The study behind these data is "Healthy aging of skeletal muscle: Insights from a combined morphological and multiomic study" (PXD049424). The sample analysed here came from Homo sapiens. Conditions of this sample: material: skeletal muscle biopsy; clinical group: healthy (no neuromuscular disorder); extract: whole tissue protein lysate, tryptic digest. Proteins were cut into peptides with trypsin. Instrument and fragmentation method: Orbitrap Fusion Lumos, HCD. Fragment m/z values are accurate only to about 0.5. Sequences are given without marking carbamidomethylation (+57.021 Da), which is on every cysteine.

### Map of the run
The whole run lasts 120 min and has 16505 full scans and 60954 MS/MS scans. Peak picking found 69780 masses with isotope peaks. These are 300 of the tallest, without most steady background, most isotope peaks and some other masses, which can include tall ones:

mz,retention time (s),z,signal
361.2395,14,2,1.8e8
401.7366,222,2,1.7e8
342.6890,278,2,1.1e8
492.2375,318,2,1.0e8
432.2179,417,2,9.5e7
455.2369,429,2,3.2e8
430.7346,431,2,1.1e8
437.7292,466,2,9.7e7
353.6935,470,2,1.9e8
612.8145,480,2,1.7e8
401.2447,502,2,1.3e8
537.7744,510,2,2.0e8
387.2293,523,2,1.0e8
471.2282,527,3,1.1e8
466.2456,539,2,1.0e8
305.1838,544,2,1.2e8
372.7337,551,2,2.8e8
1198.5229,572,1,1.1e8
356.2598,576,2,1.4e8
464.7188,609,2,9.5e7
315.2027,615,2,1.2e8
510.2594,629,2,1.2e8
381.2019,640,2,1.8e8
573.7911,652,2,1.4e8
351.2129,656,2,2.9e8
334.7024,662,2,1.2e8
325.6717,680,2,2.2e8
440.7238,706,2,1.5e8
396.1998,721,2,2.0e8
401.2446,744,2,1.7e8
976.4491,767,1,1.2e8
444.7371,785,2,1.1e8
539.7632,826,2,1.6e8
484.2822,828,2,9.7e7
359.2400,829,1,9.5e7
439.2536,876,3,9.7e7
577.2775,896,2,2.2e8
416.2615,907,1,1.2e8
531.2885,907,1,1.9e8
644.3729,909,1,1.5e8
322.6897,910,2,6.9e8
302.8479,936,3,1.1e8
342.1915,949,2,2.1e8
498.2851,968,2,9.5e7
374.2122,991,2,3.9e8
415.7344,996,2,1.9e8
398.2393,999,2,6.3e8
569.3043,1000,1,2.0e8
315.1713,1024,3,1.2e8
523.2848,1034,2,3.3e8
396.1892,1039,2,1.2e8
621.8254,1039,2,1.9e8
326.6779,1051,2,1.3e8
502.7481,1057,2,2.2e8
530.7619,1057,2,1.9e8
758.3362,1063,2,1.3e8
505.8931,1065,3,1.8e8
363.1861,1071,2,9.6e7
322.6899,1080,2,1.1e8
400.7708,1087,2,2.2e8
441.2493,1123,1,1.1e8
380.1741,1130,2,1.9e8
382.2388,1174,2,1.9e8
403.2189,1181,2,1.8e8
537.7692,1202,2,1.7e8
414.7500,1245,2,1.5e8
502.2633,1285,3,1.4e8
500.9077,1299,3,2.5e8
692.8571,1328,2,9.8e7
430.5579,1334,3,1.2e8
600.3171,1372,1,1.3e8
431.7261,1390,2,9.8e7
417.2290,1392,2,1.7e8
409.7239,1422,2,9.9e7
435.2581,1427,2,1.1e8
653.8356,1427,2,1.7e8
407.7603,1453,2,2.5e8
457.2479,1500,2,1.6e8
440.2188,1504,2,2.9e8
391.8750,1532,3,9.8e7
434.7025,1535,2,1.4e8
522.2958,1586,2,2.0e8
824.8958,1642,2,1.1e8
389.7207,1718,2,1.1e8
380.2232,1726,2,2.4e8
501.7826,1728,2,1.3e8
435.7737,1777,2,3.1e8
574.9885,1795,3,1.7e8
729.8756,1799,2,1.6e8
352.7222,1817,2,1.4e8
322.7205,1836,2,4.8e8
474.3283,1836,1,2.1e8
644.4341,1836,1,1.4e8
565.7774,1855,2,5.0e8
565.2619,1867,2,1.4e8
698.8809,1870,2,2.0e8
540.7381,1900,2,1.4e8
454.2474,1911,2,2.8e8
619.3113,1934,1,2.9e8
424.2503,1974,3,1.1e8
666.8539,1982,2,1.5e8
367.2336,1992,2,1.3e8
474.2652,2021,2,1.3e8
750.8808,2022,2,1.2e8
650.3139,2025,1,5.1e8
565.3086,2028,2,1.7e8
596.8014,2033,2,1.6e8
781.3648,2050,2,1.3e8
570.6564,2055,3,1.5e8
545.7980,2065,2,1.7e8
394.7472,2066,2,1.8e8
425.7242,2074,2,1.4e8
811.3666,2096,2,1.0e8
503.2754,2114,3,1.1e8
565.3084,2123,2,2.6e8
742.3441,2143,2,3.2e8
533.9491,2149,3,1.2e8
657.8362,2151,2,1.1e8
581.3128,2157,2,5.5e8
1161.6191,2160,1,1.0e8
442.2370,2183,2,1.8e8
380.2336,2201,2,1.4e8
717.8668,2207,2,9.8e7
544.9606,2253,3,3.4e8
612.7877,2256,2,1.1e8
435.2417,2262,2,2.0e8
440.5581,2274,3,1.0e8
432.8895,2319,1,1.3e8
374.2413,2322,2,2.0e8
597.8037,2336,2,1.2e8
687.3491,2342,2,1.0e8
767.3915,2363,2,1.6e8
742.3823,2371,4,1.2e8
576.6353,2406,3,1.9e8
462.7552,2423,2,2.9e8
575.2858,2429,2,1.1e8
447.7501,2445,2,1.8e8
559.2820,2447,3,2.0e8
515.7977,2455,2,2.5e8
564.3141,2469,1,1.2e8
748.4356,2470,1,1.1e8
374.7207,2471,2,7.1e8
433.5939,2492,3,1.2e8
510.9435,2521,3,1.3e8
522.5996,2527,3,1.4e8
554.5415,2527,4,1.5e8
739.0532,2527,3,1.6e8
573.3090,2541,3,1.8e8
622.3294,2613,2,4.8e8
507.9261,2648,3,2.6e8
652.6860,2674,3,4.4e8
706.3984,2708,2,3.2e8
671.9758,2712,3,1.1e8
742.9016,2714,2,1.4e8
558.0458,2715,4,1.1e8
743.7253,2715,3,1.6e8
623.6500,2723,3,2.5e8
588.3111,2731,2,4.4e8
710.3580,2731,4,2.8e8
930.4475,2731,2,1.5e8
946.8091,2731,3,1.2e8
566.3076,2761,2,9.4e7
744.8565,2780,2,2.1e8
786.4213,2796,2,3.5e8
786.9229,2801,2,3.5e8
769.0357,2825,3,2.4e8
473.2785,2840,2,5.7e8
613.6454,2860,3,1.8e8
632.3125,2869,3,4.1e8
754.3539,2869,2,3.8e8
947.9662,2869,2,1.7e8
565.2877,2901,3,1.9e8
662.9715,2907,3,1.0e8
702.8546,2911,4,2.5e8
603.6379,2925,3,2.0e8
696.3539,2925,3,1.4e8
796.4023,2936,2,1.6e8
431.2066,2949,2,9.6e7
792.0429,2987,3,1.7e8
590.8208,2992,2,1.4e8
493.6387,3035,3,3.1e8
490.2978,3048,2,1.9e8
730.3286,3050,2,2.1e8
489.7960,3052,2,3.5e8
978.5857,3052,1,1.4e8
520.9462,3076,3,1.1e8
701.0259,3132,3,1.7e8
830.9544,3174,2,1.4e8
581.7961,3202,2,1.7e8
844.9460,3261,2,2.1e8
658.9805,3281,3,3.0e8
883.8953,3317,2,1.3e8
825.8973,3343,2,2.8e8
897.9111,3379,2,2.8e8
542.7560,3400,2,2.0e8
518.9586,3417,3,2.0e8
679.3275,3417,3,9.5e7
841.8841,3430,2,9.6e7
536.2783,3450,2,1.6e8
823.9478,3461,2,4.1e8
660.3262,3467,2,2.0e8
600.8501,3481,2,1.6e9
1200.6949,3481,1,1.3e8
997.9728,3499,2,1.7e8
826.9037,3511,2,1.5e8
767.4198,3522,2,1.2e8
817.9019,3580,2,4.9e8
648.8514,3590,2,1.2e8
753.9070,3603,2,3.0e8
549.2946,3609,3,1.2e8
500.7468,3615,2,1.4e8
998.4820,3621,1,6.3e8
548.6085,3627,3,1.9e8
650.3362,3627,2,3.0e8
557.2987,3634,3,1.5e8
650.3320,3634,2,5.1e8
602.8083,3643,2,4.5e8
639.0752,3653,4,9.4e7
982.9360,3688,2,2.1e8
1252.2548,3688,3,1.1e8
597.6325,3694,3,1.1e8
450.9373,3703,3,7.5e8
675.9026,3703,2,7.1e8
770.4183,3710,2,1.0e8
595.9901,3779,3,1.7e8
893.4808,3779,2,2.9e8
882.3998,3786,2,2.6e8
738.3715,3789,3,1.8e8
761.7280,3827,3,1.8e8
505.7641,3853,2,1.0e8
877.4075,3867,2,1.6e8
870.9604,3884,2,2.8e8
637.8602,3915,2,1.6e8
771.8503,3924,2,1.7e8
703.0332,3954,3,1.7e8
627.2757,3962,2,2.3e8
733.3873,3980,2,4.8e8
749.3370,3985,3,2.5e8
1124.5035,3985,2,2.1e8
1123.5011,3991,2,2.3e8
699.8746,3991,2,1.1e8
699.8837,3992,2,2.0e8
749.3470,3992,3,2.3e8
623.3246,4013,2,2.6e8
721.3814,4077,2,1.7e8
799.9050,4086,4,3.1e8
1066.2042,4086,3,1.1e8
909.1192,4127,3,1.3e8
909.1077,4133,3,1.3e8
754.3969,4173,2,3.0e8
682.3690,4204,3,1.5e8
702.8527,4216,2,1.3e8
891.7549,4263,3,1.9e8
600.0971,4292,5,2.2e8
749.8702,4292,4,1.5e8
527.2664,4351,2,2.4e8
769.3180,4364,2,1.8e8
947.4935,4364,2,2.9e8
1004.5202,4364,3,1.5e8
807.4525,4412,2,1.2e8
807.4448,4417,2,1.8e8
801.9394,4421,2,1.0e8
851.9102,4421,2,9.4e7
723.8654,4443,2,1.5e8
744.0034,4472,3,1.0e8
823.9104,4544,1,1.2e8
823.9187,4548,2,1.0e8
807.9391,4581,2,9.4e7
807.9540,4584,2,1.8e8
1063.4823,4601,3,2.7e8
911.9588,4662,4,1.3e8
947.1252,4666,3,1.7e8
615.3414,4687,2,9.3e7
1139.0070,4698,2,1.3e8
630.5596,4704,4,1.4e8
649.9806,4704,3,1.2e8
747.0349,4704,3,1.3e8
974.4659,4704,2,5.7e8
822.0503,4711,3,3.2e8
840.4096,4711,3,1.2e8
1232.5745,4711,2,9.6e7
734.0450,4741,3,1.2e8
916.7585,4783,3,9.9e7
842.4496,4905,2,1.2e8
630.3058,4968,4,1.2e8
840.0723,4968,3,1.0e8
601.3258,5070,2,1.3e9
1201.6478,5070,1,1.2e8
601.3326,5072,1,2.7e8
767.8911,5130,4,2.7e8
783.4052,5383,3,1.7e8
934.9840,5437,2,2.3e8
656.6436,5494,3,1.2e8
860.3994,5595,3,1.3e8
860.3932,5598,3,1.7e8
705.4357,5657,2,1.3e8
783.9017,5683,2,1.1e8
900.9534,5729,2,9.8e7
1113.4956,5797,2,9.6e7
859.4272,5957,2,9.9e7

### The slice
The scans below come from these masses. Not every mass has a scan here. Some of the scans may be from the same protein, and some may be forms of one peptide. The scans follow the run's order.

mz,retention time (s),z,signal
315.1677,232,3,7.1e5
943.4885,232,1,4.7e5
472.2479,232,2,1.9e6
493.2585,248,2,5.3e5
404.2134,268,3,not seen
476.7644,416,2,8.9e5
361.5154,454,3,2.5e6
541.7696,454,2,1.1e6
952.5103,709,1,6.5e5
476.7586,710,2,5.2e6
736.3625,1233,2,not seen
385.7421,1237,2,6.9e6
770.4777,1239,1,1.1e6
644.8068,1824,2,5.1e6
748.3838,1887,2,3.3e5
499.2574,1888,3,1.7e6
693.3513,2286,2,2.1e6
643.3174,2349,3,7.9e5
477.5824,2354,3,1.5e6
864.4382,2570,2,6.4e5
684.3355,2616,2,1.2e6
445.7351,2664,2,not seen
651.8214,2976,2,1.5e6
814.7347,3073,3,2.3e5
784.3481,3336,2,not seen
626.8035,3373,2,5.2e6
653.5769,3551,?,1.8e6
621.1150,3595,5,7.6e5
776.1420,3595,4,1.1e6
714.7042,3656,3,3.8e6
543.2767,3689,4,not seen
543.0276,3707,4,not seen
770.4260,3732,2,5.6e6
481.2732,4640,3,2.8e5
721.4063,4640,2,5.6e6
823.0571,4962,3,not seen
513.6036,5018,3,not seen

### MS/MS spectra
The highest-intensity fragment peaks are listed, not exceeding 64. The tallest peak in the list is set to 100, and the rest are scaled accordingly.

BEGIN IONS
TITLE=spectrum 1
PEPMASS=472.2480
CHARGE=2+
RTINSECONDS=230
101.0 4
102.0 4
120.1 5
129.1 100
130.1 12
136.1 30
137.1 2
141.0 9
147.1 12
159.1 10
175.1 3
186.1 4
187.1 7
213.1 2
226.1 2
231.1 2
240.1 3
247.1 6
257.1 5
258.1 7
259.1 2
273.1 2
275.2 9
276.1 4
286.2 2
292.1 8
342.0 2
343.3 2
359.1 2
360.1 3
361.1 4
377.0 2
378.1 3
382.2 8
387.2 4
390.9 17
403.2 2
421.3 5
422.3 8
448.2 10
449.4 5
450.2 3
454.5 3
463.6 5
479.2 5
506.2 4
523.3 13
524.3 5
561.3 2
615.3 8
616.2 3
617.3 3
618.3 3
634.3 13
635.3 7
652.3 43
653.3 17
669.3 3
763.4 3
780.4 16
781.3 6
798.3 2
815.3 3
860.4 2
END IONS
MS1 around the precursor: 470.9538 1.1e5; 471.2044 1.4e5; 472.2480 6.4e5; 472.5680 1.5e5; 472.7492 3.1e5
Fragment annotation: y1 +K at 147.1, y3 +FQ at 422.3, y4 +T at 523.3, y5 +E at 652.3, y6 +K at 780.4, y6^2 at 390.9, b2 +YK at 292.1, b3 +E at 421.3, b5 +TF at 669.3, y1-H2O at 129.1, y2-NH3 at 258.1, y5-H2O at 634.3, y6-NH3 at 763.4, b3-H2O at 403.2, y2 or b2-NH3 at 275.2, immonium F at 120.1, y4 13C at 524.3, y5 13C at 653.3, y6 13C at 781.3
Top candidate: YKETFQK
Assignment confidence: 0.99

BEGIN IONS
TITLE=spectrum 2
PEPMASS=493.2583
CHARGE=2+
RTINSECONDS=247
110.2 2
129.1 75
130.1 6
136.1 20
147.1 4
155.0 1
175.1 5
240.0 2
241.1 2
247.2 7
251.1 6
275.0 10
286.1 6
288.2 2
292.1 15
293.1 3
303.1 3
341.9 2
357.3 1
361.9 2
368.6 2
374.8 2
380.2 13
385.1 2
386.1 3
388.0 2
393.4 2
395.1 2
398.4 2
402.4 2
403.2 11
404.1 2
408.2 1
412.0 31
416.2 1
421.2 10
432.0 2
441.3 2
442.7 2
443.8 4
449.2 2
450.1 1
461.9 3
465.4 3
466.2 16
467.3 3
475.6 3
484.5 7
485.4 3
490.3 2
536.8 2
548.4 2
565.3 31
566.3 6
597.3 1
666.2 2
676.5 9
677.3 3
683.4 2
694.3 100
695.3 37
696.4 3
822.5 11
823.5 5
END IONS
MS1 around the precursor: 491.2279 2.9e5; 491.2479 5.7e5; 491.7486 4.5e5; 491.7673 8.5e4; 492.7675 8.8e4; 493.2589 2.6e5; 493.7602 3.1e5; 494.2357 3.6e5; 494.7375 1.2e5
Fragment annotation: y1 +R at 175.1, y2 +Q at 303.1, y3 +Y at 466.2, y4 +V at 565.3, y5 +E at 694.3, y6 +K at 822.5, y6^2 at 412.0, b2 +YK at 292.1, b3 +E at 421.2, b5 +VY at 683.4, y2-NH3 at 286.1, y3-NH3 at 449.2, b2-NH3 at 275.0, b3-H2O at 403.2, y3 13C at 467.3, y4 13C at 566.3, y5 13C at 695.3, y6 13C at 823.5
Top candidate: YKEVYQR
Assignment confidence: 0.99

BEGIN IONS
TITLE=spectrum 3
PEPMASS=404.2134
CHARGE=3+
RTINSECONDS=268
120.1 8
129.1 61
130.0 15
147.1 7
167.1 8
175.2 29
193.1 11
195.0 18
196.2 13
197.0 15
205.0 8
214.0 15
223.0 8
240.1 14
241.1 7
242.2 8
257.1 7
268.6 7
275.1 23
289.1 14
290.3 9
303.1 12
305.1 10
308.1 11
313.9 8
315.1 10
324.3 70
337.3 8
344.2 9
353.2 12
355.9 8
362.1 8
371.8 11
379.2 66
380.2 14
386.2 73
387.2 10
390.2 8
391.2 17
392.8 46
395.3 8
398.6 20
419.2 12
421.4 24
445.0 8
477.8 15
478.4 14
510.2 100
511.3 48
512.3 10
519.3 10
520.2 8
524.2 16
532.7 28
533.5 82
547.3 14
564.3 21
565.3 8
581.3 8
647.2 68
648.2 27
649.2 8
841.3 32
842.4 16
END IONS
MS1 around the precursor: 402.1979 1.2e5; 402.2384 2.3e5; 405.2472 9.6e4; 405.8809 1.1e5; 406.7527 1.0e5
Fragment annotation: y1 +R at 175.2, y3 +GF at 379.2, y4 +M at 510.2, y5 +H at 647.2, y5^2 at 324.3, y6^2 +H at 392.8, y7 +G at 841.3, y7^2 at 421.4, y8^2 +L at 477.8, b2 +KQ at 257.1, b2^2 at 129.1, b4^2 +LG at 214.0, b5 +H at 564.3, y2-NH3 at 305.1, y3-NH3 at 362.1, b2-NH3 at 240.1, b3-NH3 at 353.2, immonium F at 120.1, y3 13C at 380.2, b5 13C at 565.3, y5 13C at 648.2, y7 13C at 842.4
Top candidate: KQLGHHMGFR
Assignment confidence: 0.99

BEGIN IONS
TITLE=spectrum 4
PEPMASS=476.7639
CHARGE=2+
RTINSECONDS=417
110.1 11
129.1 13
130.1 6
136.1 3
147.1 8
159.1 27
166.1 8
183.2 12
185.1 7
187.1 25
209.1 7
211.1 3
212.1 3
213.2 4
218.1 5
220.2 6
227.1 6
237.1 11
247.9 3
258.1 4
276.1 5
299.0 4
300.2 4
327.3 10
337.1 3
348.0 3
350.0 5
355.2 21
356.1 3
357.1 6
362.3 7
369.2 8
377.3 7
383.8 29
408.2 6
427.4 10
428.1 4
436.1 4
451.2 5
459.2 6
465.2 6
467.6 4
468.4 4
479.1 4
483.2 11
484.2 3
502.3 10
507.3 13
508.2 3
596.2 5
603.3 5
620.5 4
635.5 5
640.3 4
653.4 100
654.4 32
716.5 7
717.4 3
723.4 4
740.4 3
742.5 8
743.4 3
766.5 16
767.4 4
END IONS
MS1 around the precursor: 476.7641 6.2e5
Fragment annotation: y1 +K at 147.1, y2 +A at 218.1, y3 +H at 355.2, y4 +Q at 483.2, y6 +GI at 653.4, y6^2 at 327.3, y7 +I at 766.5, y7^2 at 383.8, b2 +DA at 187.1, b3 +I at 300.2, b4 +G at 357.1, y1-H2O at 129.1, y3-H2O at 337.1, a2 at 159.1, immonium H at 110.1, y3 13C at 356.1, y4 13C at 484.2, y6 13C at 654.4, y7 13C at 767.4
Top candidate: DAIGIQHAK
Assignment confidence: 0.99

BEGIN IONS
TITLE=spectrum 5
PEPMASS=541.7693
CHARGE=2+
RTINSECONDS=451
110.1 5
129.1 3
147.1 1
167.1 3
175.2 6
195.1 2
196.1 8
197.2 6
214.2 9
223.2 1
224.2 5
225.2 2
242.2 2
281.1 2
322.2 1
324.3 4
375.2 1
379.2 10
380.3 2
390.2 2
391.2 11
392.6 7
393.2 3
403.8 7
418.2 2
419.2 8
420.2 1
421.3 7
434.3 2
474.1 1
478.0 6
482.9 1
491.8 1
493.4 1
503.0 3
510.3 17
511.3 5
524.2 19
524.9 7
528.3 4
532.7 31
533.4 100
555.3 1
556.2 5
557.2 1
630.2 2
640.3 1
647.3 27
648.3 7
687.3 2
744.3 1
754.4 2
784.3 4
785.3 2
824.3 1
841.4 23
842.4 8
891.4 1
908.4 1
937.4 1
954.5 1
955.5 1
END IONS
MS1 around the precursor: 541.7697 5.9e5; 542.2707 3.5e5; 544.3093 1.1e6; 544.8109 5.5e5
Against scan 3, the neutral mass is about 128.09 Da lighter. Recurring here: scan 3's y1, y3, y4, y5, y5^2, y7, y7^2 and y8^2.
Fragment annotation: y1 +R at 175.2, y2 +F at 322.2, y3 +G at 379.2, y4 +M at 510.3, y5 +H at 647.3, y5^2 at 324.3, y6 +H at 784.3, y7 +G at 841.4, y7^2 at 421.3, y8^2 +L at 478.0, b2 +QL at 242.2, b2-H2O at 224.2, b3-H2O at 281.1, b4-H2O at 418.2, b4-NH3 at 419.2, b5-NH3 at 556.2, b6-NH3 at 687.3, a2 at 214.2, precursor-H2O^2 at 532.7, immonium H at 110.1, y3 13C at 380.3, b4-NH3 13C at 420.2, y4 13C at 511.3, b5-NH3 13C at 557.2, y5 13C at 648.3, y6 13C at 785.3, y7 13C at 842.4
Top candidate: QLGHHMGFR
Assignment confidence: 0.99

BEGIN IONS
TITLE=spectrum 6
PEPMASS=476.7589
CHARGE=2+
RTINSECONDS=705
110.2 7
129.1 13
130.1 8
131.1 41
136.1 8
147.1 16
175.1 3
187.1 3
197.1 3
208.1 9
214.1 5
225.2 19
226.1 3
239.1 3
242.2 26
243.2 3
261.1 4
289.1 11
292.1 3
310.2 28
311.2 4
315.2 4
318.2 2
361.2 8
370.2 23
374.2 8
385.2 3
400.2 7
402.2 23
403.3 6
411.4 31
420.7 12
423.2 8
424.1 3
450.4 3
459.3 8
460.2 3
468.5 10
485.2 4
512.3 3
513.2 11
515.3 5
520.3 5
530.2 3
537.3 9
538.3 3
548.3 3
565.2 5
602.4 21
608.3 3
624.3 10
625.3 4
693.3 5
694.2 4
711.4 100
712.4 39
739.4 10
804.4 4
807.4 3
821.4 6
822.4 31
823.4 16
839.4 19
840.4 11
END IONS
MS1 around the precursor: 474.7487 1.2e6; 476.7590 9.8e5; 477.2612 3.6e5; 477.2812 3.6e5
Fragment annotation: y1 +K at 147.1, y2 +Y at 310.2, y3 +L at 423.2, y4 +N at 537.3, y5 +S at 624.3, y6 +S at 711.4, y7 +Q at 839.4, y7^2 at 420.7, b2 +LQ at 242.2, b5 +SSN at 530.2, y1-H2O at 129.1, y2-H2O at 292.1, y4-NH3 at 520.3, y6-H2O at 693.3, y7-H2O at 821.4, y7-NH3 at 822.4, y7-H2O^2 at 411.4, b2-NH3 at 225.2, b5-H2O at 512.3, b5-NH3 at 513.2, a2 at 214.1, immonium Y at 136.1, y3 13C at 424.1, y4 13C at 538.3, y6 13C at 712.4, y7-NH3 13C at 823.4, y7 13C at 840.4
Top candidate: LQSSNLYK
Assignment confidence: 0.99

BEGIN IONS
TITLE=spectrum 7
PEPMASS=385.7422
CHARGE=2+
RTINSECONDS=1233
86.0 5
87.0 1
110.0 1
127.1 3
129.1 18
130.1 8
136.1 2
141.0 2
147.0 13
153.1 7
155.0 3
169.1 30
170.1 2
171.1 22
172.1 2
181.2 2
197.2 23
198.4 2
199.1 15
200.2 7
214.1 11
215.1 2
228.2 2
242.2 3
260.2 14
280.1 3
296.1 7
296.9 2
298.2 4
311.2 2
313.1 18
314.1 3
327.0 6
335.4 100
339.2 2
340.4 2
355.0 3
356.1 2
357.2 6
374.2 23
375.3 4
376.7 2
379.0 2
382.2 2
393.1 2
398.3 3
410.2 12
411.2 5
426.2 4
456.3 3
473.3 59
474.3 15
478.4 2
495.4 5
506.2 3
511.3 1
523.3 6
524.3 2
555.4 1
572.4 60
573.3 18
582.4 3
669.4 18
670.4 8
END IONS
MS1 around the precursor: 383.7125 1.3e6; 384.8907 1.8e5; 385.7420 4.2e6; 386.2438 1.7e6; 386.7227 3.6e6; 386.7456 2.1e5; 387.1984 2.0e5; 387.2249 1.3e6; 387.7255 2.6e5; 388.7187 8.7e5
Fragment annotation: y1 +K at 147.0, y2 +L at 260.2, y3 +N at 374.2, y4 +V at 473.3, y5 +V at 572.4, y6 +P at 669.4, y6^2 at 335.4, b2 +TP at 199.1, b3 +V at 298.2, y1-H2O at 129.1, y2-H2O at 242.2, y3-NH3 at 357.2, y4-NH3 at 456.3, b2-H2O at 181.2, b3-H2O at 280.1, a2 at 171.1, precursor-H2O^2 at 376.7, immonium L/I at 86.0, y3 13C at 375.3, y4 13C at 474.3, y5 13C at 573.3, y6 13C at 670.4
Top candidate: TPVVNLK
Assignment confidence: 0.99

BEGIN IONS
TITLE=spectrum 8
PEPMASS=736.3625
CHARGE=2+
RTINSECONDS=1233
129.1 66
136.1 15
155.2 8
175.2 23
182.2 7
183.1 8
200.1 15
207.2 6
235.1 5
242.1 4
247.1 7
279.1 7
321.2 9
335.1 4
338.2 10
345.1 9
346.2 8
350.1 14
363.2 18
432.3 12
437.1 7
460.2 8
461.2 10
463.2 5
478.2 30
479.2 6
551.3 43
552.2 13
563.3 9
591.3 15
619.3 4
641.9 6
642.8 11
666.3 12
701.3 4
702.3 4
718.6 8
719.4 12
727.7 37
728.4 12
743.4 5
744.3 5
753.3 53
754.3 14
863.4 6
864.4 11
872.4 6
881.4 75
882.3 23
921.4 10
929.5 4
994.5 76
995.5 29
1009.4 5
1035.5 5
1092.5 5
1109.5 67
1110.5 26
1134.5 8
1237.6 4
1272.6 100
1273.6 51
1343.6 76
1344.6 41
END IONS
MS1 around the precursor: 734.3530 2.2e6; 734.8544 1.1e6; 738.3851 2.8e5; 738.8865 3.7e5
Fragment annotation: y1 +R at 175.2, y2 +Y at 338.2, y3 +V at 437.1, y4 +N at 551.3, y5 +D at 666.3, y6 +S at 753.3, y7 +Q at 881.4, y8 +L at 994.5, y9 +D at 1109.5, y10 +Y at 1272.6, y11 +A at 1343.6, b2 +KA at 200.1, b3 +Y at 363.2, b4 +D at 478.2, b5 +L at 591.3, b6 +Q at 719.4, b8 +SD at 921.4, b9 +N at 1035.5, b10 +V at 1134.5, y2-NH3 at 321.2, y7-H2O at 863.4, y7-NH3 at 864.4, y7-H2O^2 at 432.3, y9-NH3 at 1092.5, b2-H2O at 182.2, b2-NH3 at 183.1, b3-H2O at 345.1, b4-H2O at 460.2, b4-NH3 at 461.2, b6-H2O at 701.3, a3 at 335.1, a5 at 563.3, precursor-H2O^2 at 727.7, immonium Y at 136.1, b4 13C at 479.2, y4 13C at 552.2, y6 13C at 754.3, y7 13C at 882.3, y8 13C at 995.5, y9 13C at 1110.5, y10 13C at 1273.6, y11 13C at 1344.6
Top candidate: KAYDLQSDNVYR
Assignment confidence: 0.99

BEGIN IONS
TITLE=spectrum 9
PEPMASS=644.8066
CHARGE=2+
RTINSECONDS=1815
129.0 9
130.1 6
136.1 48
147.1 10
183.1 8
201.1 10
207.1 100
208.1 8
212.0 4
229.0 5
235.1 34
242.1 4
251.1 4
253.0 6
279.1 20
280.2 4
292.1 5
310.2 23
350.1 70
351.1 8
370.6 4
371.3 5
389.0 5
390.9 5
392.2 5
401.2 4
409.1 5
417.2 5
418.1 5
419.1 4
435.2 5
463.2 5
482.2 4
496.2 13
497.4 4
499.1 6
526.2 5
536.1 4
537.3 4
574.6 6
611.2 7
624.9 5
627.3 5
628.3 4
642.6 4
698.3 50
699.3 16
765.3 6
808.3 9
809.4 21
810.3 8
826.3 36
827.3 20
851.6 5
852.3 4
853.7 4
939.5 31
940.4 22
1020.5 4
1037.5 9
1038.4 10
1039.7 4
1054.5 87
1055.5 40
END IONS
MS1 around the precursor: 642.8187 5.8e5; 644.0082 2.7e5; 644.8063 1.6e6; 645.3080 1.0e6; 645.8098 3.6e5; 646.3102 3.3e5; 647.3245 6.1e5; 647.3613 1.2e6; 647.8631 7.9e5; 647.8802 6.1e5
Fragment annotation: y1 +K at 147.1, y2 +Y at 310.2, y3 +V at 409.1, y4 +S at 496.2, y5 +D at 611.2, y6 +S at 698.3, y7 +Q at 826.3, y8 +L at 939.5, y9 +D at 1054.5, b2 +AY at 235.1, b3 +D at 350.1, b4 +L at 463.2, y1-H2O at 129.0, y2-H2O at 292.1, y7-H2O at 808.3, y7-NH3 at 809.4, y9-NH3 at 1037.5, a2 at 207.1, a4 at 435.2, a7 at 765.3, immonium Y at 136.1, b3 13C at 351.1, y4 13C at 497.4, y6 13C at 699.3, y7-NH3 13C at 810.3, y7 13C at 827.3, y8 13C at 940.4, y9 13C at 1055.5
Top candidate: AYDLQSDSVYK
Assignment confidence: 0.99

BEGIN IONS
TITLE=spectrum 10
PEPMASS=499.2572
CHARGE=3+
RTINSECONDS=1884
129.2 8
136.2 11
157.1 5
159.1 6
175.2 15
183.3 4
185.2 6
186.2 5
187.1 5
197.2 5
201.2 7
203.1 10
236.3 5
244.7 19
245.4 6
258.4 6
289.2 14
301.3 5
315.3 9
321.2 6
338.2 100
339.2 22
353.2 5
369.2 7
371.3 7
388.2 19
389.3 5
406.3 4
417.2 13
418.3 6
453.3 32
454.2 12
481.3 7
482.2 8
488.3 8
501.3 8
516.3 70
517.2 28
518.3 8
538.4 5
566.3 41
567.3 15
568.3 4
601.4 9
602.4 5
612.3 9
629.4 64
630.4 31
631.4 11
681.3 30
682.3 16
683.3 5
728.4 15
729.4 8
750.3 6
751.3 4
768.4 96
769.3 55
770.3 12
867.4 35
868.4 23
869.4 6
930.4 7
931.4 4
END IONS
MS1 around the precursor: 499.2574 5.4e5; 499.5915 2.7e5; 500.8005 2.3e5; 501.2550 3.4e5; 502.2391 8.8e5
Fragment annotation: y1 +R at 175.2, y2 +Y at 338.2, y3 +D at 453.3, y4 +I at 566.3, y5 +D at 681.3, y6 +S at 768.4, y7 +V at 867.4, b2 +KC at 289.2, b3 +Q at 417.2, b4 +V at 516.3, b5 +L at 629.4, b5^2 at 315.3, b6 +V at 728.4, b8 +SD at 930.4, y1-H2O at 157.1, y2-NH3 at 321.2, y6-H2O at 750.3, b5-NH3 at 612.3, a4 at 488.3, a5 at 601.4, immonium Y at 136.2, y3 13C at 454.2, b4 13C at 517.2, y4 13C at 567.3, b5 13C at 630.4, y5 13C at 682.3, b6 13C at 729.4, y6 13C at 769.3, y7 13C at 868.4, b8 13C at 931.4
Top candidate: KCQVLVSDIDYR
Assignment confidence: 0.99

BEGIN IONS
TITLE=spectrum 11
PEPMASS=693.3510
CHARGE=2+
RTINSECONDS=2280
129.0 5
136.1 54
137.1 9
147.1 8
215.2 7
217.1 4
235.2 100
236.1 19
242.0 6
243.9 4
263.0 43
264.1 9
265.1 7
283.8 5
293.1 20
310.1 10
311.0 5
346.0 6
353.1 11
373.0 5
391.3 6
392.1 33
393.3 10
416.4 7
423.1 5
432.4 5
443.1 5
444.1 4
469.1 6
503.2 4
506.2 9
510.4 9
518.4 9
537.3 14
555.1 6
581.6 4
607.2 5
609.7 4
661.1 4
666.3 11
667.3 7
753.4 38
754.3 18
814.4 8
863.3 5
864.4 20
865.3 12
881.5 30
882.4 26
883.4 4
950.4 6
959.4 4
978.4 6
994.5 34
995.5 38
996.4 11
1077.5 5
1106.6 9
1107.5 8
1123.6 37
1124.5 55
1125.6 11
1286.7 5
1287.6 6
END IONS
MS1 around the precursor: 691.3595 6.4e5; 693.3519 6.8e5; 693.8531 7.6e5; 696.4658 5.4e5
Fragment annotation: y1 +K at 147.1, y2 +Y at 310.1, y3 +L at 423.1, y4 +N at 537.3, y5 +E at 666.3, y6 +S at 753.4, y7 +Q at 881.5, y8 +L at 994.5, y9 +E at 1123.6, y10 +Y at 1286.7, b2 +VY at 263.0, b3 +E at 392.1, y1-H2O at 129.0, y2-NH3 at 293.1, y7-H2O at 863.3, y7-NH3 at 864.4, y9-NH3 at 1106.6, a2 at 235.2, immonium Y at 136.1, b3 13C at 393.3, y6 13C at 754.3, y7-NH3 13C at 865.3
Top candidate: VYELQSENLYK
Assignment confidence: 0.99

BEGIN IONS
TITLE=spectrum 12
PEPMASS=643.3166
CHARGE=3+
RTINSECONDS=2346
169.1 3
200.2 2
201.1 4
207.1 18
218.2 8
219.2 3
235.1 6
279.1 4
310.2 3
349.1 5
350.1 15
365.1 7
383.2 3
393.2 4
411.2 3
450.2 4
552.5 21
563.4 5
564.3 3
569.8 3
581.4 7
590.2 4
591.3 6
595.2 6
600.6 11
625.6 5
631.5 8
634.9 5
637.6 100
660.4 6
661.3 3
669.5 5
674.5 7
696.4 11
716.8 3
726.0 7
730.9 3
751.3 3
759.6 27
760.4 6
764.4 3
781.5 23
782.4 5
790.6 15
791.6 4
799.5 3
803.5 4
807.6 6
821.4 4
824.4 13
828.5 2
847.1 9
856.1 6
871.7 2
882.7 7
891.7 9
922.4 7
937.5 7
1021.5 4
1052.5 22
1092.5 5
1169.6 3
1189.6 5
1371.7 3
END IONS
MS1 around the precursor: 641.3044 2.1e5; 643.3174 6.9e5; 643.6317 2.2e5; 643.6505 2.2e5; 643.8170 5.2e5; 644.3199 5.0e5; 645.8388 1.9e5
Fragment annotation: y2 +AK at 218.2, y3 +M at 349.1, y5 +IE at 591.3, y7 +PD at 803.5, y12^2 at 674.5, y13^2 +L at 730.9, y14^2 +G at 759.6, y15^3 +H at 552.5, y16^2 +S at 871.7, y17^3 +G at 600.6, b4 at 411.2, b8 at 799.5, b13^2 at 669.5, b14^2 +I at 726.0, b15^2 +E at 790.6, b16^2 +M at 856.1, b17^2 +A at 891.7, y2-H2O at 200.2, y2-NH3 at 201.1, b2-H2O at 169.1, b4-H2O at 393.2, b16-H2O^2 at 847.1, b15-H2O^2 or b8-H2O at 781.5, precursor-H2O^3 at 637.6
Top candidate: EGSHGLSMLGRPDIEMAK
Assignment confidence: 0.99

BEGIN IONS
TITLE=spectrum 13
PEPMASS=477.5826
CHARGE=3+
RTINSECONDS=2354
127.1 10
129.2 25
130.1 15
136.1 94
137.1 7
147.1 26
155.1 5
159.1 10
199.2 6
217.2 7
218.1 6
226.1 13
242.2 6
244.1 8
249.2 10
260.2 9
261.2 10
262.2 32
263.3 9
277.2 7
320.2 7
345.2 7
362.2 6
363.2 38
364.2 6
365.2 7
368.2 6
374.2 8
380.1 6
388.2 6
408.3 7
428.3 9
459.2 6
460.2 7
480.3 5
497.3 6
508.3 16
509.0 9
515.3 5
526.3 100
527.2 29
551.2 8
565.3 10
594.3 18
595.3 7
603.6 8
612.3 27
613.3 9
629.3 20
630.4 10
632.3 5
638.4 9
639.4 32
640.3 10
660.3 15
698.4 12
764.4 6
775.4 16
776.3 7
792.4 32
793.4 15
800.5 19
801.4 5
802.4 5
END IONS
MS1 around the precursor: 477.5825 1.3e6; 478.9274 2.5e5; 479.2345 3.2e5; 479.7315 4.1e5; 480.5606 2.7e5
Fragment annotation: y1 +K at 147.1, y2 +D at 262.2, y3 +T at 363.2, y4 +Y at 526.3, y5 +L at 639.4, y5^2 at 320.2, y6 +Y at 802.4, b2 +KL at 242.2, b3 +W at 428.3, b4 +S at 515.3, b5 +N at 629.3, b6 +Y at 792.4, y2-H2O at 244.1, y3-H2O at 345.2, y4-H2O at 508.3, b4-H2O at 497.3, b5-NH3 at 612.3, immonium Y at 136.1, immonium W at 159.1, y3 13C at 364.2, y4 13C at 527.2, b5-NH3 13C at 613.3, b5 13C at 630.4, y5 13C at 640.3, b6 13C at 793.4
Top candidate: KLWSNYLYTDK
Assignment confidence: 0.99

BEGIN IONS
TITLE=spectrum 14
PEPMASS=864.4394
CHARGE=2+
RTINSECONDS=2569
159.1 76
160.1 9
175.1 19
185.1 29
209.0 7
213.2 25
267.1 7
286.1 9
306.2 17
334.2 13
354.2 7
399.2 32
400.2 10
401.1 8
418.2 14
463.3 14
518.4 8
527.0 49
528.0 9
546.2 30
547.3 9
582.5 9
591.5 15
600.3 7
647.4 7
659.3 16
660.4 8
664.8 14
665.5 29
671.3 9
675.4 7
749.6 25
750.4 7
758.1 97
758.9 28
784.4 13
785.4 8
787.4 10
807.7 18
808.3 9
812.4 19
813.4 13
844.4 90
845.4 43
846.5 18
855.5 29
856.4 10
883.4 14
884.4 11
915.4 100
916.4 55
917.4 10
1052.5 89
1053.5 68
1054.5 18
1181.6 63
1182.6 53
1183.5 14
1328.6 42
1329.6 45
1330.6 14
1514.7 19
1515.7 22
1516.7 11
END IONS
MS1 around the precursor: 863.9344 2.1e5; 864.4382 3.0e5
Fragment annotation: y1 +R at 175.1, y3 +NE at 418.2, y5 +IQ at 659.3, y6 +Q at 787.4, y7 +G at 844.4, y8 +A at 915.4, y9 +H at 1052.5, y9^2 at 527.0, y10 +E at 1181.6, y11 +F at 1328.6, y11^2 at 664.8, y12 +W at 1514.7, y12^2 at 758.1, y13^2 +V at 807.7, b2 +LV at 213.2, b3 +W at 399.2, b5 +FE at 675.4, b6 +H at 812.4, b7 +A at 883.4, y2-H2O at 286.1, a2 at 185.1, a5 at 647.4, a6 at 784.4, y4 or b4 at 546.2, y10-H2O^2 or b10-H2O^2 at 582.5, y10^2 or b10^2 at 591.5, immonium W at 159.1, y5 13C at 660.4, b6 13C at 813.4, y7 13C at 845.4, y8 13C at 916.4, y9 13C at 1053.5, y10 13C at 1182.6
Top candidate: LVWFEHAGQIQNER selected as M+1
Assignment confidence: 0.99

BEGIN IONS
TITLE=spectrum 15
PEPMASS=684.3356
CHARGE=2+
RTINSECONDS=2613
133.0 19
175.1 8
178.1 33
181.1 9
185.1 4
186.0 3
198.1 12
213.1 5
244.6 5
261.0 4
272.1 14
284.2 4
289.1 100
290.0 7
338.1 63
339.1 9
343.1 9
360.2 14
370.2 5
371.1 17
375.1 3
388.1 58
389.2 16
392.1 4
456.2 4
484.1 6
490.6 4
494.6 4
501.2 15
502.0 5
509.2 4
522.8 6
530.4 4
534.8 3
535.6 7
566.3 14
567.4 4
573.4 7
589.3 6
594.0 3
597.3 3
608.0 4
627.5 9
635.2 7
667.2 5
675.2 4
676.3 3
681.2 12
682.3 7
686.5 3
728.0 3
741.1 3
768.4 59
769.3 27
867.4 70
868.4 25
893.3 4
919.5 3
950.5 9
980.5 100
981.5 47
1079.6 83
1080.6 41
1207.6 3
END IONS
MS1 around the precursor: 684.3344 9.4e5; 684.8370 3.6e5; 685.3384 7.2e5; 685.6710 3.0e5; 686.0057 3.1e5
Relative to scan 10, this peptide measures about 128.09 Da lighter. The peaks in common include scan 10's y1, y2, y4, y5, y6 and y7. Moved by the same mass: scan 10's b3 to 289.1 (b2 here), b4 to 388.1 (b3 here), b5 to 501.2 (b4 here).
Fragment annotation: y1 +R at 175.1, y2 +Y at 338.1, y4 +ID at 566.3, y5 +D at 681.2, y6 +S at 768.4, y7 +V at 867.4, y8 +L at 980.5, y9 +V at 1079.6, y10 +Q at 1207.6, b2 +CQ at 289.1, b3 +V at 388.1, b4 +L at 501.2, b2-NH3 at 272.1, b3-H2O at 370.2, b3-NH3 at 371.1, b4-NH3 at 484.1, a1 at 133.0, a3 at 360.2, b3 13C at 389.2, y4 13C at 567.4, y6 13C at 769.3, y7 13C at 868.4, y8 13C at 981.5, y9 13C at 1080.6
Top candidate: CQVLVSDIDYR
Assignment confidence: 0.99

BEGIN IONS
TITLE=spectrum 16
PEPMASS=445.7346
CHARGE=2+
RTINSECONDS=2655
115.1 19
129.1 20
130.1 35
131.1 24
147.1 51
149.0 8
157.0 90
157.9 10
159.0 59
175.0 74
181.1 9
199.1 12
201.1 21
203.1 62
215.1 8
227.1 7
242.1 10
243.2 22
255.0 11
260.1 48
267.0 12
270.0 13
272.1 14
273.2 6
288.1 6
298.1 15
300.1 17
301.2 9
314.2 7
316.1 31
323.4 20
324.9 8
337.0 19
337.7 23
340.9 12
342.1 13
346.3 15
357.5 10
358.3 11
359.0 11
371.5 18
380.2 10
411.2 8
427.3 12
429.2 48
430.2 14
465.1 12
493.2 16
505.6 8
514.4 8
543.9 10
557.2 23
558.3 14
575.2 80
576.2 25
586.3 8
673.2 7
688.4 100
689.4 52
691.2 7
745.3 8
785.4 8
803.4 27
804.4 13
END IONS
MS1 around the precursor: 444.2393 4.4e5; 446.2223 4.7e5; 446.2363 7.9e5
Fragment annotation: y1 +K at 147.1, y2 +L at 260.1, y4 +EW at 575.2, y5 +L at 688.4, y6 +D at 803.4, b2 +SD at 203.1, b3 +L at 316.1, y1-H2O at 129.1, y1-NH3 at 130.1, y2-NH3 at 243.2, y3-NH3 at 429.2, y6-H2O at 785.4, b3-H2O at 298.1, a2 at 175.0, immonium W at 159.0, y3-NH3 13C at 430.2, y4 13C at 576.2, y5 13C at 689.4, y6 13C at 804.4
Top candidate: SDLEWLK
Assignment confidence: 0.95

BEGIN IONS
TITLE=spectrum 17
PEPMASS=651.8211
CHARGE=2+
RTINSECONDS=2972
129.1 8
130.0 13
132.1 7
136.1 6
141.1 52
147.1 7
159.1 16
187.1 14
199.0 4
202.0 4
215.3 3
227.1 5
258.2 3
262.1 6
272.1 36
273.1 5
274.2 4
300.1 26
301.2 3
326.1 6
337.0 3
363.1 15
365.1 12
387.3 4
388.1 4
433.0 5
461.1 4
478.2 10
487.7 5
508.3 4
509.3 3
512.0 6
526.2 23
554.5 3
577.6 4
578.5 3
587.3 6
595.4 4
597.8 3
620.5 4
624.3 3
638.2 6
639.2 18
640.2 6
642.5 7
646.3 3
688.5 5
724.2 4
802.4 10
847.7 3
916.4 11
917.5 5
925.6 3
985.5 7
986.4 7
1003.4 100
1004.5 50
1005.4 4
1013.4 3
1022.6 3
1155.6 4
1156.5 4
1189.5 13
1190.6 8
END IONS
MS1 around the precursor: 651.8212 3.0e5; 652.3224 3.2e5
Against scan 13, this peptide measures about 128.10 Da lighter. Shared peaks include scan 13's y1, y2, y3, y4, y5 and y6. Shifted by that mass: scan 13's b3 to 300.1 (b2 here), b4 to 387.3 (b3 here).
Fragment annotation: y1 +K at 147.1, y2 +D at 262.1, y3 +T at 363.1, y4 +Y at 526.2, y5 +L at 639.2, y6 +Y at 802.4, y7 +N at 916.4, y8 +S at 1003.4, y9 +W at 1189.5, y9^2 at 595.4, b2 +LW at 300.1, b3 +S at 387.3, y1-H2O at 129.1, y1-NH3 at 130.0, y4-H2O at 508.3, y8-H2O at 985.5, b5-H2O at 646.3, a2 at 272.1, immonium Y at 136.1, immonium W at 159.1, y5 13C at 640.2, y7 13C at 917.5, y8 13C at 1004.5, y9 13C at 1190.6
Top candidate: LWSNYLYTDK
Assignment confidence: 0.99

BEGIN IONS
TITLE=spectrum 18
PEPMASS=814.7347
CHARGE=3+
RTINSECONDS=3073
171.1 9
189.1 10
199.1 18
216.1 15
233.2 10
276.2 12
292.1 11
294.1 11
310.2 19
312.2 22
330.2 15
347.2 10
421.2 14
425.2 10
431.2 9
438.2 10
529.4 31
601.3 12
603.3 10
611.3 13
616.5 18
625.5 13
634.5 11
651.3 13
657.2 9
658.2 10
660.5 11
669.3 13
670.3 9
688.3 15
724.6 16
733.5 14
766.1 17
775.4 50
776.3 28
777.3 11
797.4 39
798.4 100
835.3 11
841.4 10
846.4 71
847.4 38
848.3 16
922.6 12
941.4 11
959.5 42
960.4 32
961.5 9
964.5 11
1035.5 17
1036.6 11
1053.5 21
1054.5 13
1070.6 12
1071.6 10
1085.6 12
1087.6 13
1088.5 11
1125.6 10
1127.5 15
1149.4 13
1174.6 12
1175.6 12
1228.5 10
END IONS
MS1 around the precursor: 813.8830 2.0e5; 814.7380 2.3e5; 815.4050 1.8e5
Fragment annotation: y2 +YK at 310.2, y3 +Q at 438.2, y4 +Y at 601.3, y5 +S at 688.3, y6 +S at 775.4, y7 +A at 846.4, y8 +L at 959.5, y9 +Q at 1087.6, y10 +S at 1174.6, b3 +ESL at 330.2, b7 at 841.4, b9 +VL at 1053.5, y2-H2O at 292.1, y8-H2O at 941.4, b2-H2O at 199.1, b3-H2O at 312.2, b4-H2O at 425.2, b9-H2O at 1035.5, b12-H2O^2 at 669.3, b13-H2O^2 at 733.5, a2 at 189.1, y3-NH3 or b7^2 at 421.2, y6 13C at 776.3, y7 13C at 847.4, y8 13C at 960.4, b9-H2O 13C at 1036.6, b9 13C at 1054.5, y9 13C at 1088.5, y10 13C at 1175.6
Top candidate: ESLIM(ox)NHVLNTSQLASSYQYK
Assignment confidence: 0.99

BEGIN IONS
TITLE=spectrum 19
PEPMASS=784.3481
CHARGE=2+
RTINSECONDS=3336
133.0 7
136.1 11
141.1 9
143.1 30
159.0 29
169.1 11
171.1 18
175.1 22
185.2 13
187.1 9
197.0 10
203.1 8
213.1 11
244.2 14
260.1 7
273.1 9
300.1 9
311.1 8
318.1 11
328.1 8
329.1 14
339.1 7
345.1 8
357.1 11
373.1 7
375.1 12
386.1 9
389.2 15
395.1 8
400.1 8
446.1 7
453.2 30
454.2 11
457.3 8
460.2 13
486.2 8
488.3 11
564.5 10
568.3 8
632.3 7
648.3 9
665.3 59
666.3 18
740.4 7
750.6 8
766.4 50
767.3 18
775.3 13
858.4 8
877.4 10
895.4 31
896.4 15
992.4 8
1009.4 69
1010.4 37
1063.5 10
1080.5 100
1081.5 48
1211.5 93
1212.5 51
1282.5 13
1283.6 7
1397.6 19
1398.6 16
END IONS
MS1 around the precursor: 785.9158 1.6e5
Fragment annotation: y1 +R at 175.1, y3 +FM at 453.2, y4 +D at 568.3, y5 +P at 665.3, y6 +T at 766.4, y7 +E at 895.4, y8 +N at 1009.4, y9 +A at 1080.5, y10 +M at 1211.5, y11 +A at 1282.5, y12 +N(deam) at 1397.6, b2 +GL at 171.1, b4 +N(deam)A at 357.1, b5 +M at 488.3, y5-NH3 at 648.3, y7-H2O at 877.4, y8-NH3 at 992.4, y9-NH3 at 1063.5, b4-H2O at 339.1, a2 at 143.1, a4 at 329.1, a5 at 460.2, precursor-H2O^2 at 775.3, y3 13C at 454.2, y5 13C at 666.3, y6 13C at 767.3, y7 13C at 896.4, y8 13C at 1010.4, y9 13C at 1081.5, y10 13C at 1212.5, y11 13C at 1283.6, y12 13C at 1398.6
Top candidate: GLN(deam)AMANETPDFMR
Assignment confidence: 0.90

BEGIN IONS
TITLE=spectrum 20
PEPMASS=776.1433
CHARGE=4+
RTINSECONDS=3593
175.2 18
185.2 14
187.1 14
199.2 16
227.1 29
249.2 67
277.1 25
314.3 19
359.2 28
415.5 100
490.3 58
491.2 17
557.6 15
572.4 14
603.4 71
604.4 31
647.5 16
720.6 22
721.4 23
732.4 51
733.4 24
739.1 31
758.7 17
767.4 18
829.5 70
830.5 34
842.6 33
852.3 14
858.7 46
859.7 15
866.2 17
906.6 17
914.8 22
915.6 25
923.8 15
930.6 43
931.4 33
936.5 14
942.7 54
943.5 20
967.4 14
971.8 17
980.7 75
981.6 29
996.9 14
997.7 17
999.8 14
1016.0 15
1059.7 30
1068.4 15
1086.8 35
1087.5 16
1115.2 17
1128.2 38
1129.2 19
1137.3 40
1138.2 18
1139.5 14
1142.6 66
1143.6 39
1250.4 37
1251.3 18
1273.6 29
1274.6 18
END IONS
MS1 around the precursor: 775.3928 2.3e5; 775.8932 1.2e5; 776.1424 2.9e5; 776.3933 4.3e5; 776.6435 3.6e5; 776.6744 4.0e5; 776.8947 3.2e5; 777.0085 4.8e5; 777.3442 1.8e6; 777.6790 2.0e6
Fragment annotation: y1 +R at 175.2, y3 +LA at 359.2, y4 +M at 490.3, y5 +I at 603.4, y6 +E at 732.4, y7 +P at 829.5, y7^2 at 415.5, y8 +T at 930.6, y10 +PD at 1142.6, y11 +M at 1273.6, y24^3 at 942.7, y25^3 +Y at 996.9, b2 +LY at 277.1, b14^2 at 858.7, b16^2 +IM at 980.7, b18^2 +PD at 1086.8, b19^2 +T at 1137.3, b19^3 at 758.7, b21^2 +PE at 1250.4, b19-H2O^2 at 1128.2, a2 at 249.2, y4 13C at 491.2, y5 13C at 604.4, y6 13C at 733.4, y7 13C at 830.5, y10 13C at 1143.6, y11 13C at 1274.6
Top candidate: LYTEAWDKDKTQVHIMPDTPEIMLAR
Assignment confidence: 0.99

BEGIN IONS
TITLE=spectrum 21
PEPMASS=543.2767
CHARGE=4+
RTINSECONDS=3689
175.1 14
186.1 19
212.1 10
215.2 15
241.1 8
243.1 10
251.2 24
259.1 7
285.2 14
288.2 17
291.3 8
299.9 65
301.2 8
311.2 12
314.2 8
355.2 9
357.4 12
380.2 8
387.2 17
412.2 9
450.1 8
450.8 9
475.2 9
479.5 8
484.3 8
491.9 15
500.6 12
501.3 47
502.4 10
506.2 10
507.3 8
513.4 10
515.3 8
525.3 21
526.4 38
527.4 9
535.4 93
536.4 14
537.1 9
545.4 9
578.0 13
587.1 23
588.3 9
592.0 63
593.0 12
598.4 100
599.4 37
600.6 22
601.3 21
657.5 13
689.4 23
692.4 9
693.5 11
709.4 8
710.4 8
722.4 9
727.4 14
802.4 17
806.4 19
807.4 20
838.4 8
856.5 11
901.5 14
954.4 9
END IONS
Fragment annotation: y1 +R at 175.1, y2 +I at 288.2, y3 +V at 387.2, y4 +N at 501.3, y4^2 at 251.2, y5 +P at 598.4, y5^2 at 299.9, y6 +E at 727.4, y7 +E at 856.5, b2 +HY at 301.2, b6^2 at 450.1, b10^2 at 657.5, y4-NH3 at 484.3, y6-H2O at 709.4, y6-NH3 at 710.4, y7-H2O at 838.4, b8-H2O^2 at 535.4, b9-H2O^2 at 592.0, y4 13C at 502.4, y5 13C at 599.4
Top candidate: HYFHQWTSLLEEPNVIR selected as M+1
Assignment confidence: 0.90

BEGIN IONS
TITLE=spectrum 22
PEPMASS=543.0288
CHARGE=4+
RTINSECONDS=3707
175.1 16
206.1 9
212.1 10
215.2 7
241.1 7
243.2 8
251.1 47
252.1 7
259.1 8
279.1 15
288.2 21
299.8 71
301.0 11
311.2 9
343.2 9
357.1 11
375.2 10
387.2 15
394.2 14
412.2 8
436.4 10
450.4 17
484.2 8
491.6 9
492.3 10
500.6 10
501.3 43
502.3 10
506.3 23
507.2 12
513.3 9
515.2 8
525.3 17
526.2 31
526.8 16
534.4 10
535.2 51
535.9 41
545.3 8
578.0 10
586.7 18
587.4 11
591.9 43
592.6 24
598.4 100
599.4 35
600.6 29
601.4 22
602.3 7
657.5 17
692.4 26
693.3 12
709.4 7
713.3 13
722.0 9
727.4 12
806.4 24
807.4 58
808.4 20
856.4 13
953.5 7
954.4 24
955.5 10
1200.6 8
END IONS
Fragment annotation: y1 +R at 175.1, y2 +I at 288.2, y3 +V at 387.2, y4 +N at 501.3, y4^2 at 251.1, y5 +P at 598.4, y5^2 at 299.8, y6 +E at 727.4, y7 +E at 856.4, b5 at 713.3, b5^2 at 357.1, b6^2 +W at 450.4, b7^2 +T at 500.6, b9 +SL at 1200.6, b10^2 +L at 657.5, b11^2 +E at 722.0, y4-NH3 at 484.2, y6-H2O at 709.4, b8-H2O^2 at 535.2, b9-H2O^2 at 591.9, y4 13C at 502.3, y5 13C at 599.4
Top candidate: HYFHQWTSLLEEPNVIR
Assignment confidence: 0.99

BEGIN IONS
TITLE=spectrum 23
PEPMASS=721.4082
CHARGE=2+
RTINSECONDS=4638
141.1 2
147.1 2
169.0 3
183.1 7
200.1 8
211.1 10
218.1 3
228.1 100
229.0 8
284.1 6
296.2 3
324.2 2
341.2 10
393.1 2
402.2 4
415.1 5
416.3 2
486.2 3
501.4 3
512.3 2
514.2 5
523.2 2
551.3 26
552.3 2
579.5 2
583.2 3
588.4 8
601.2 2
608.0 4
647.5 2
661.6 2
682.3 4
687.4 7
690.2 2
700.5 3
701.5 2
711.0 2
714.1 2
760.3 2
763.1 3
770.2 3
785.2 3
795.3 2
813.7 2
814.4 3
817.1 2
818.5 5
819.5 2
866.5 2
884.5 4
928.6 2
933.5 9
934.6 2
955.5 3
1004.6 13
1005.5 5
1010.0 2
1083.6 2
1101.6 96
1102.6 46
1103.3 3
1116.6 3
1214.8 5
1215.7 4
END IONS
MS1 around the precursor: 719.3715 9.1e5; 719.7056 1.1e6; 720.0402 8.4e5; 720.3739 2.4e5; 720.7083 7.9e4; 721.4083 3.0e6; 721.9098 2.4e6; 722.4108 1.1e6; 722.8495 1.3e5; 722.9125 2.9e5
Fragment annotation: y1 +K at 147.1, y2 +A at 218.1, y4 +LA at 402.2, y5 +V at 501.4, y6 +S at 588.4, y7 +V at 687.4, y8 +M at 818.5, y9 +D at 933.5, y10 +A at 1004.6, y11 +P at 1101.6, y11^2 at 551.3, y12 +I at 1214.8, y12^2 at 608.0, b2 +IN at 228.1, b3 +I at 341.2, y11-H2O at 1083.6, b2-NH3 at 211.1, b3-NH3 at 324.2, y8 13C at 819.5, y9 13C at 934.6, y10 13C at 1005.5, y11 13C at 1102.6, y12 13C at 1215.7
Top candidate: INIPADMVSVLAAK
Assignment confidence: 0.99

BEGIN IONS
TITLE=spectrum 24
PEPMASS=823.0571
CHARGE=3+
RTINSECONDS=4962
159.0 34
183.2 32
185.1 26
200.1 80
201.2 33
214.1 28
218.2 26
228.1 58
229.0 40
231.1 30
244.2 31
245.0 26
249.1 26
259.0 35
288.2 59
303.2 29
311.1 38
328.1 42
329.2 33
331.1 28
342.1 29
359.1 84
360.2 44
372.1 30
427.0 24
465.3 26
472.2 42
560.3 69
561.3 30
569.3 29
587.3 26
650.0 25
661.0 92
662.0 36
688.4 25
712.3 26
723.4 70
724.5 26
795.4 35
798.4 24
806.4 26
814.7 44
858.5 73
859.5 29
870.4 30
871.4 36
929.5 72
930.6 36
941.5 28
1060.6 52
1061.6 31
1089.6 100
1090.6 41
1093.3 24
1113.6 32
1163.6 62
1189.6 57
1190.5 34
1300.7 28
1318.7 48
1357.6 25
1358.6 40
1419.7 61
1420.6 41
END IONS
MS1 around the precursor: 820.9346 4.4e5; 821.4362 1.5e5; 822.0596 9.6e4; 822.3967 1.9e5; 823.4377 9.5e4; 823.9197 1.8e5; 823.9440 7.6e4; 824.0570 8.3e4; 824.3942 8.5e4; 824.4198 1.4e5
Fragment annotation: y2 +QR at 303.2, y5 +GTV at 560.3, y6 +Y at 723.4, y7 +M(ox) at 870.4, y9 +GW at 1113.6, y11 +DE at 1357.6, b3 +DGD at 288.2, b4 +A at 359.1, b5 +I at 472.2, b8 +INV at 798.4, b4-NH3 at 342.1, a4 at 331.1, immonium W at 159.0, y5 13C at 561.3, y6 13C at 724.5
Top candidate: DGDAIINVQAIDEGWM(ox)YGTVQR
Assignment confidence: 0.99

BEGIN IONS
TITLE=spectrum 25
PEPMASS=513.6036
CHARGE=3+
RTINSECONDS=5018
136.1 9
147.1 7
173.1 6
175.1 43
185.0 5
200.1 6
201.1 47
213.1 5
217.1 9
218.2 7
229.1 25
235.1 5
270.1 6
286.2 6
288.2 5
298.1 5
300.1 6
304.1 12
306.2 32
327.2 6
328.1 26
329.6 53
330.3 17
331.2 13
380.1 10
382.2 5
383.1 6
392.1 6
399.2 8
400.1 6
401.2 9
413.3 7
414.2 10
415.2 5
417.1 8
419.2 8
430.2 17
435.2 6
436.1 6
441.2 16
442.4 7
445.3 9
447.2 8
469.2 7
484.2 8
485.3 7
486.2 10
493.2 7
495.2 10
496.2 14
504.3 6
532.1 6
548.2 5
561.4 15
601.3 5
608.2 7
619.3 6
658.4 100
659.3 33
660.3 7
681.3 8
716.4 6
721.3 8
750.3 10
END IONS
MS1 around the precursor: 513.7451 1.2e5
Fragment annotation: y1 +K at 147.1, y4 +VLA at 430.2, y5 +M at 561.4, y6 +P at 658.4, y6^2 at 329.6, b2 +FS at 235.1, b4 +SL at 435.2, b6 +MD at 681.3, b8^2 +SI at 441.2, y2-NH3 at 201.1, b2-H2O at 217.1, b3-H2O at 304.1, b4-H2O at 417.1, b5-H2O at 548.2, b7-H2O at 750.3, y6 13C at 659.3
Top candidate: FSSLMDSIPMVLAK
Assignment confidence: 0.99

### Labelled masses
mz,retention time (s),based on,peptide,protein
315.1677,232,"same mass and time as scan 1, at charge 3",YKETFQK,NEB
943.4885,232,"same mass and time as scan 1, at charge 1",YKETFQK,NEB
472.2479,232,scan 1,YKETFQK,NEB
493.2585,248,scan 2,YKEVYQR,NEB
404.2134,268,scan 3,KQLGHHMGFR,NEB
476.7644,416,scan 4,DAIGIQHAK,NEB
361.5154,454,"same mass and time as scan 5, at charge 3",QLGHHMGFR,NEB
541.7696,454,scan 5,QLGHHMGFR,NEB
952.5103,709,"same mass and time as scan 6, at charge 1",LQSSNLYK,NEB
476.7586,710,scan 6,LQSSNLYK,NEB
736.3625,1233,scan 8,KAYDLQSDNVYR,NEB
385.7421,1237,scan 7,TPVVNLK,NEB
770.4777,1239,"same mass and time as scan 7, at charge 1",TPVVNLK,NEB
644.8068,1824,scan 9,AYDLQSDSVYK,NEB
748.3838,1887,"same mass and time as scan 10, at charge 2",KCQVLVSDIDYR,NEB
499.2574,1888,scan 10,KCQVLVSDIDYR,NEB
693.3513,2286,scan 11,VYELQSENLYK,NEB
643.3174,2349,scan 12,EGSHGLSMLGRPDIEMAK,NEB
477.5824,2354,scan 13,KLWSNYLYTDK,NEB
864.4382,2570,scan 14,LVWFEHAGQIQNER selected as M+1,NEB
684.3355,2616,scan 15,CQVLVSDIDYR,NEB
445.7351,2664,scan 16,SDLEWLK,NEB
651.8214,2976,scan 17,LWSNYLYTDK,NEB
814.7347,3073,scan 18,ESLIM(ox)NHVLNTSQLASSYQYK,NEB
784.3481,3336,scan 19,GLN(deam)AMANETPDFMR,NEB
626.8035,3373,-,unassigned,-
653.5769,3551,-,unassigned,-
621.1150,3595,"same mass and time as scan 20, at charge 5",LYTEAWDKDKTQVHIMPDTPEIMLAR,NEB
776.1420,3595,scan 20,LYTEAWDKDKTQVHIMPDTPEIMLAR,NEB
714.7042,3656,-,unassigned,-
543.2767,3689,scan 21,HYFHQWTSLLEEPNVIR selected as M+1,NEB
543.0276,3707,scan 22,HYFHQWTSLLEEPNVIR,NEB
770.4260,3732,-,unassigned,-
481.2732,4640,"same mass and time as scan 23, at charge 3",INIPADMVSVLAAK,NEB
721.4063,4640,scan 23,INIPADMVSVLAAK,NEB
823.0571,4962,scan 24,DGDAIINVQAIDEGWM(ox)YGTVQR,NEB
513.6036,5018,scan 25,FSSLMDSIPMVLAK,NEB

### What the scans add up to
- Scans 1, 2, 3, 4, 5, 6, 7, 8, 9, 10, 11, 12, 13, 14, 15, 16, 17, 18, 19, 20, 21, 22, 23, 24 and 25: 24 peptides of Nebulin (NEB, P20929). These scans cover residues 2403-2413, 2699-2712, 3451-3476, 4104-4114, 4258-4267, 4315-4326, 4358-4364, 4476-4484, 5608-5614, 5974-5987, 6000-6013, 6045-6056, 6271-6287, 6645-6652, 6820-6830, 6967-6973, 7213-7219, 7468-7485, 7549-7569, 7724-7737 and 8489-8510 of its 8525 residues.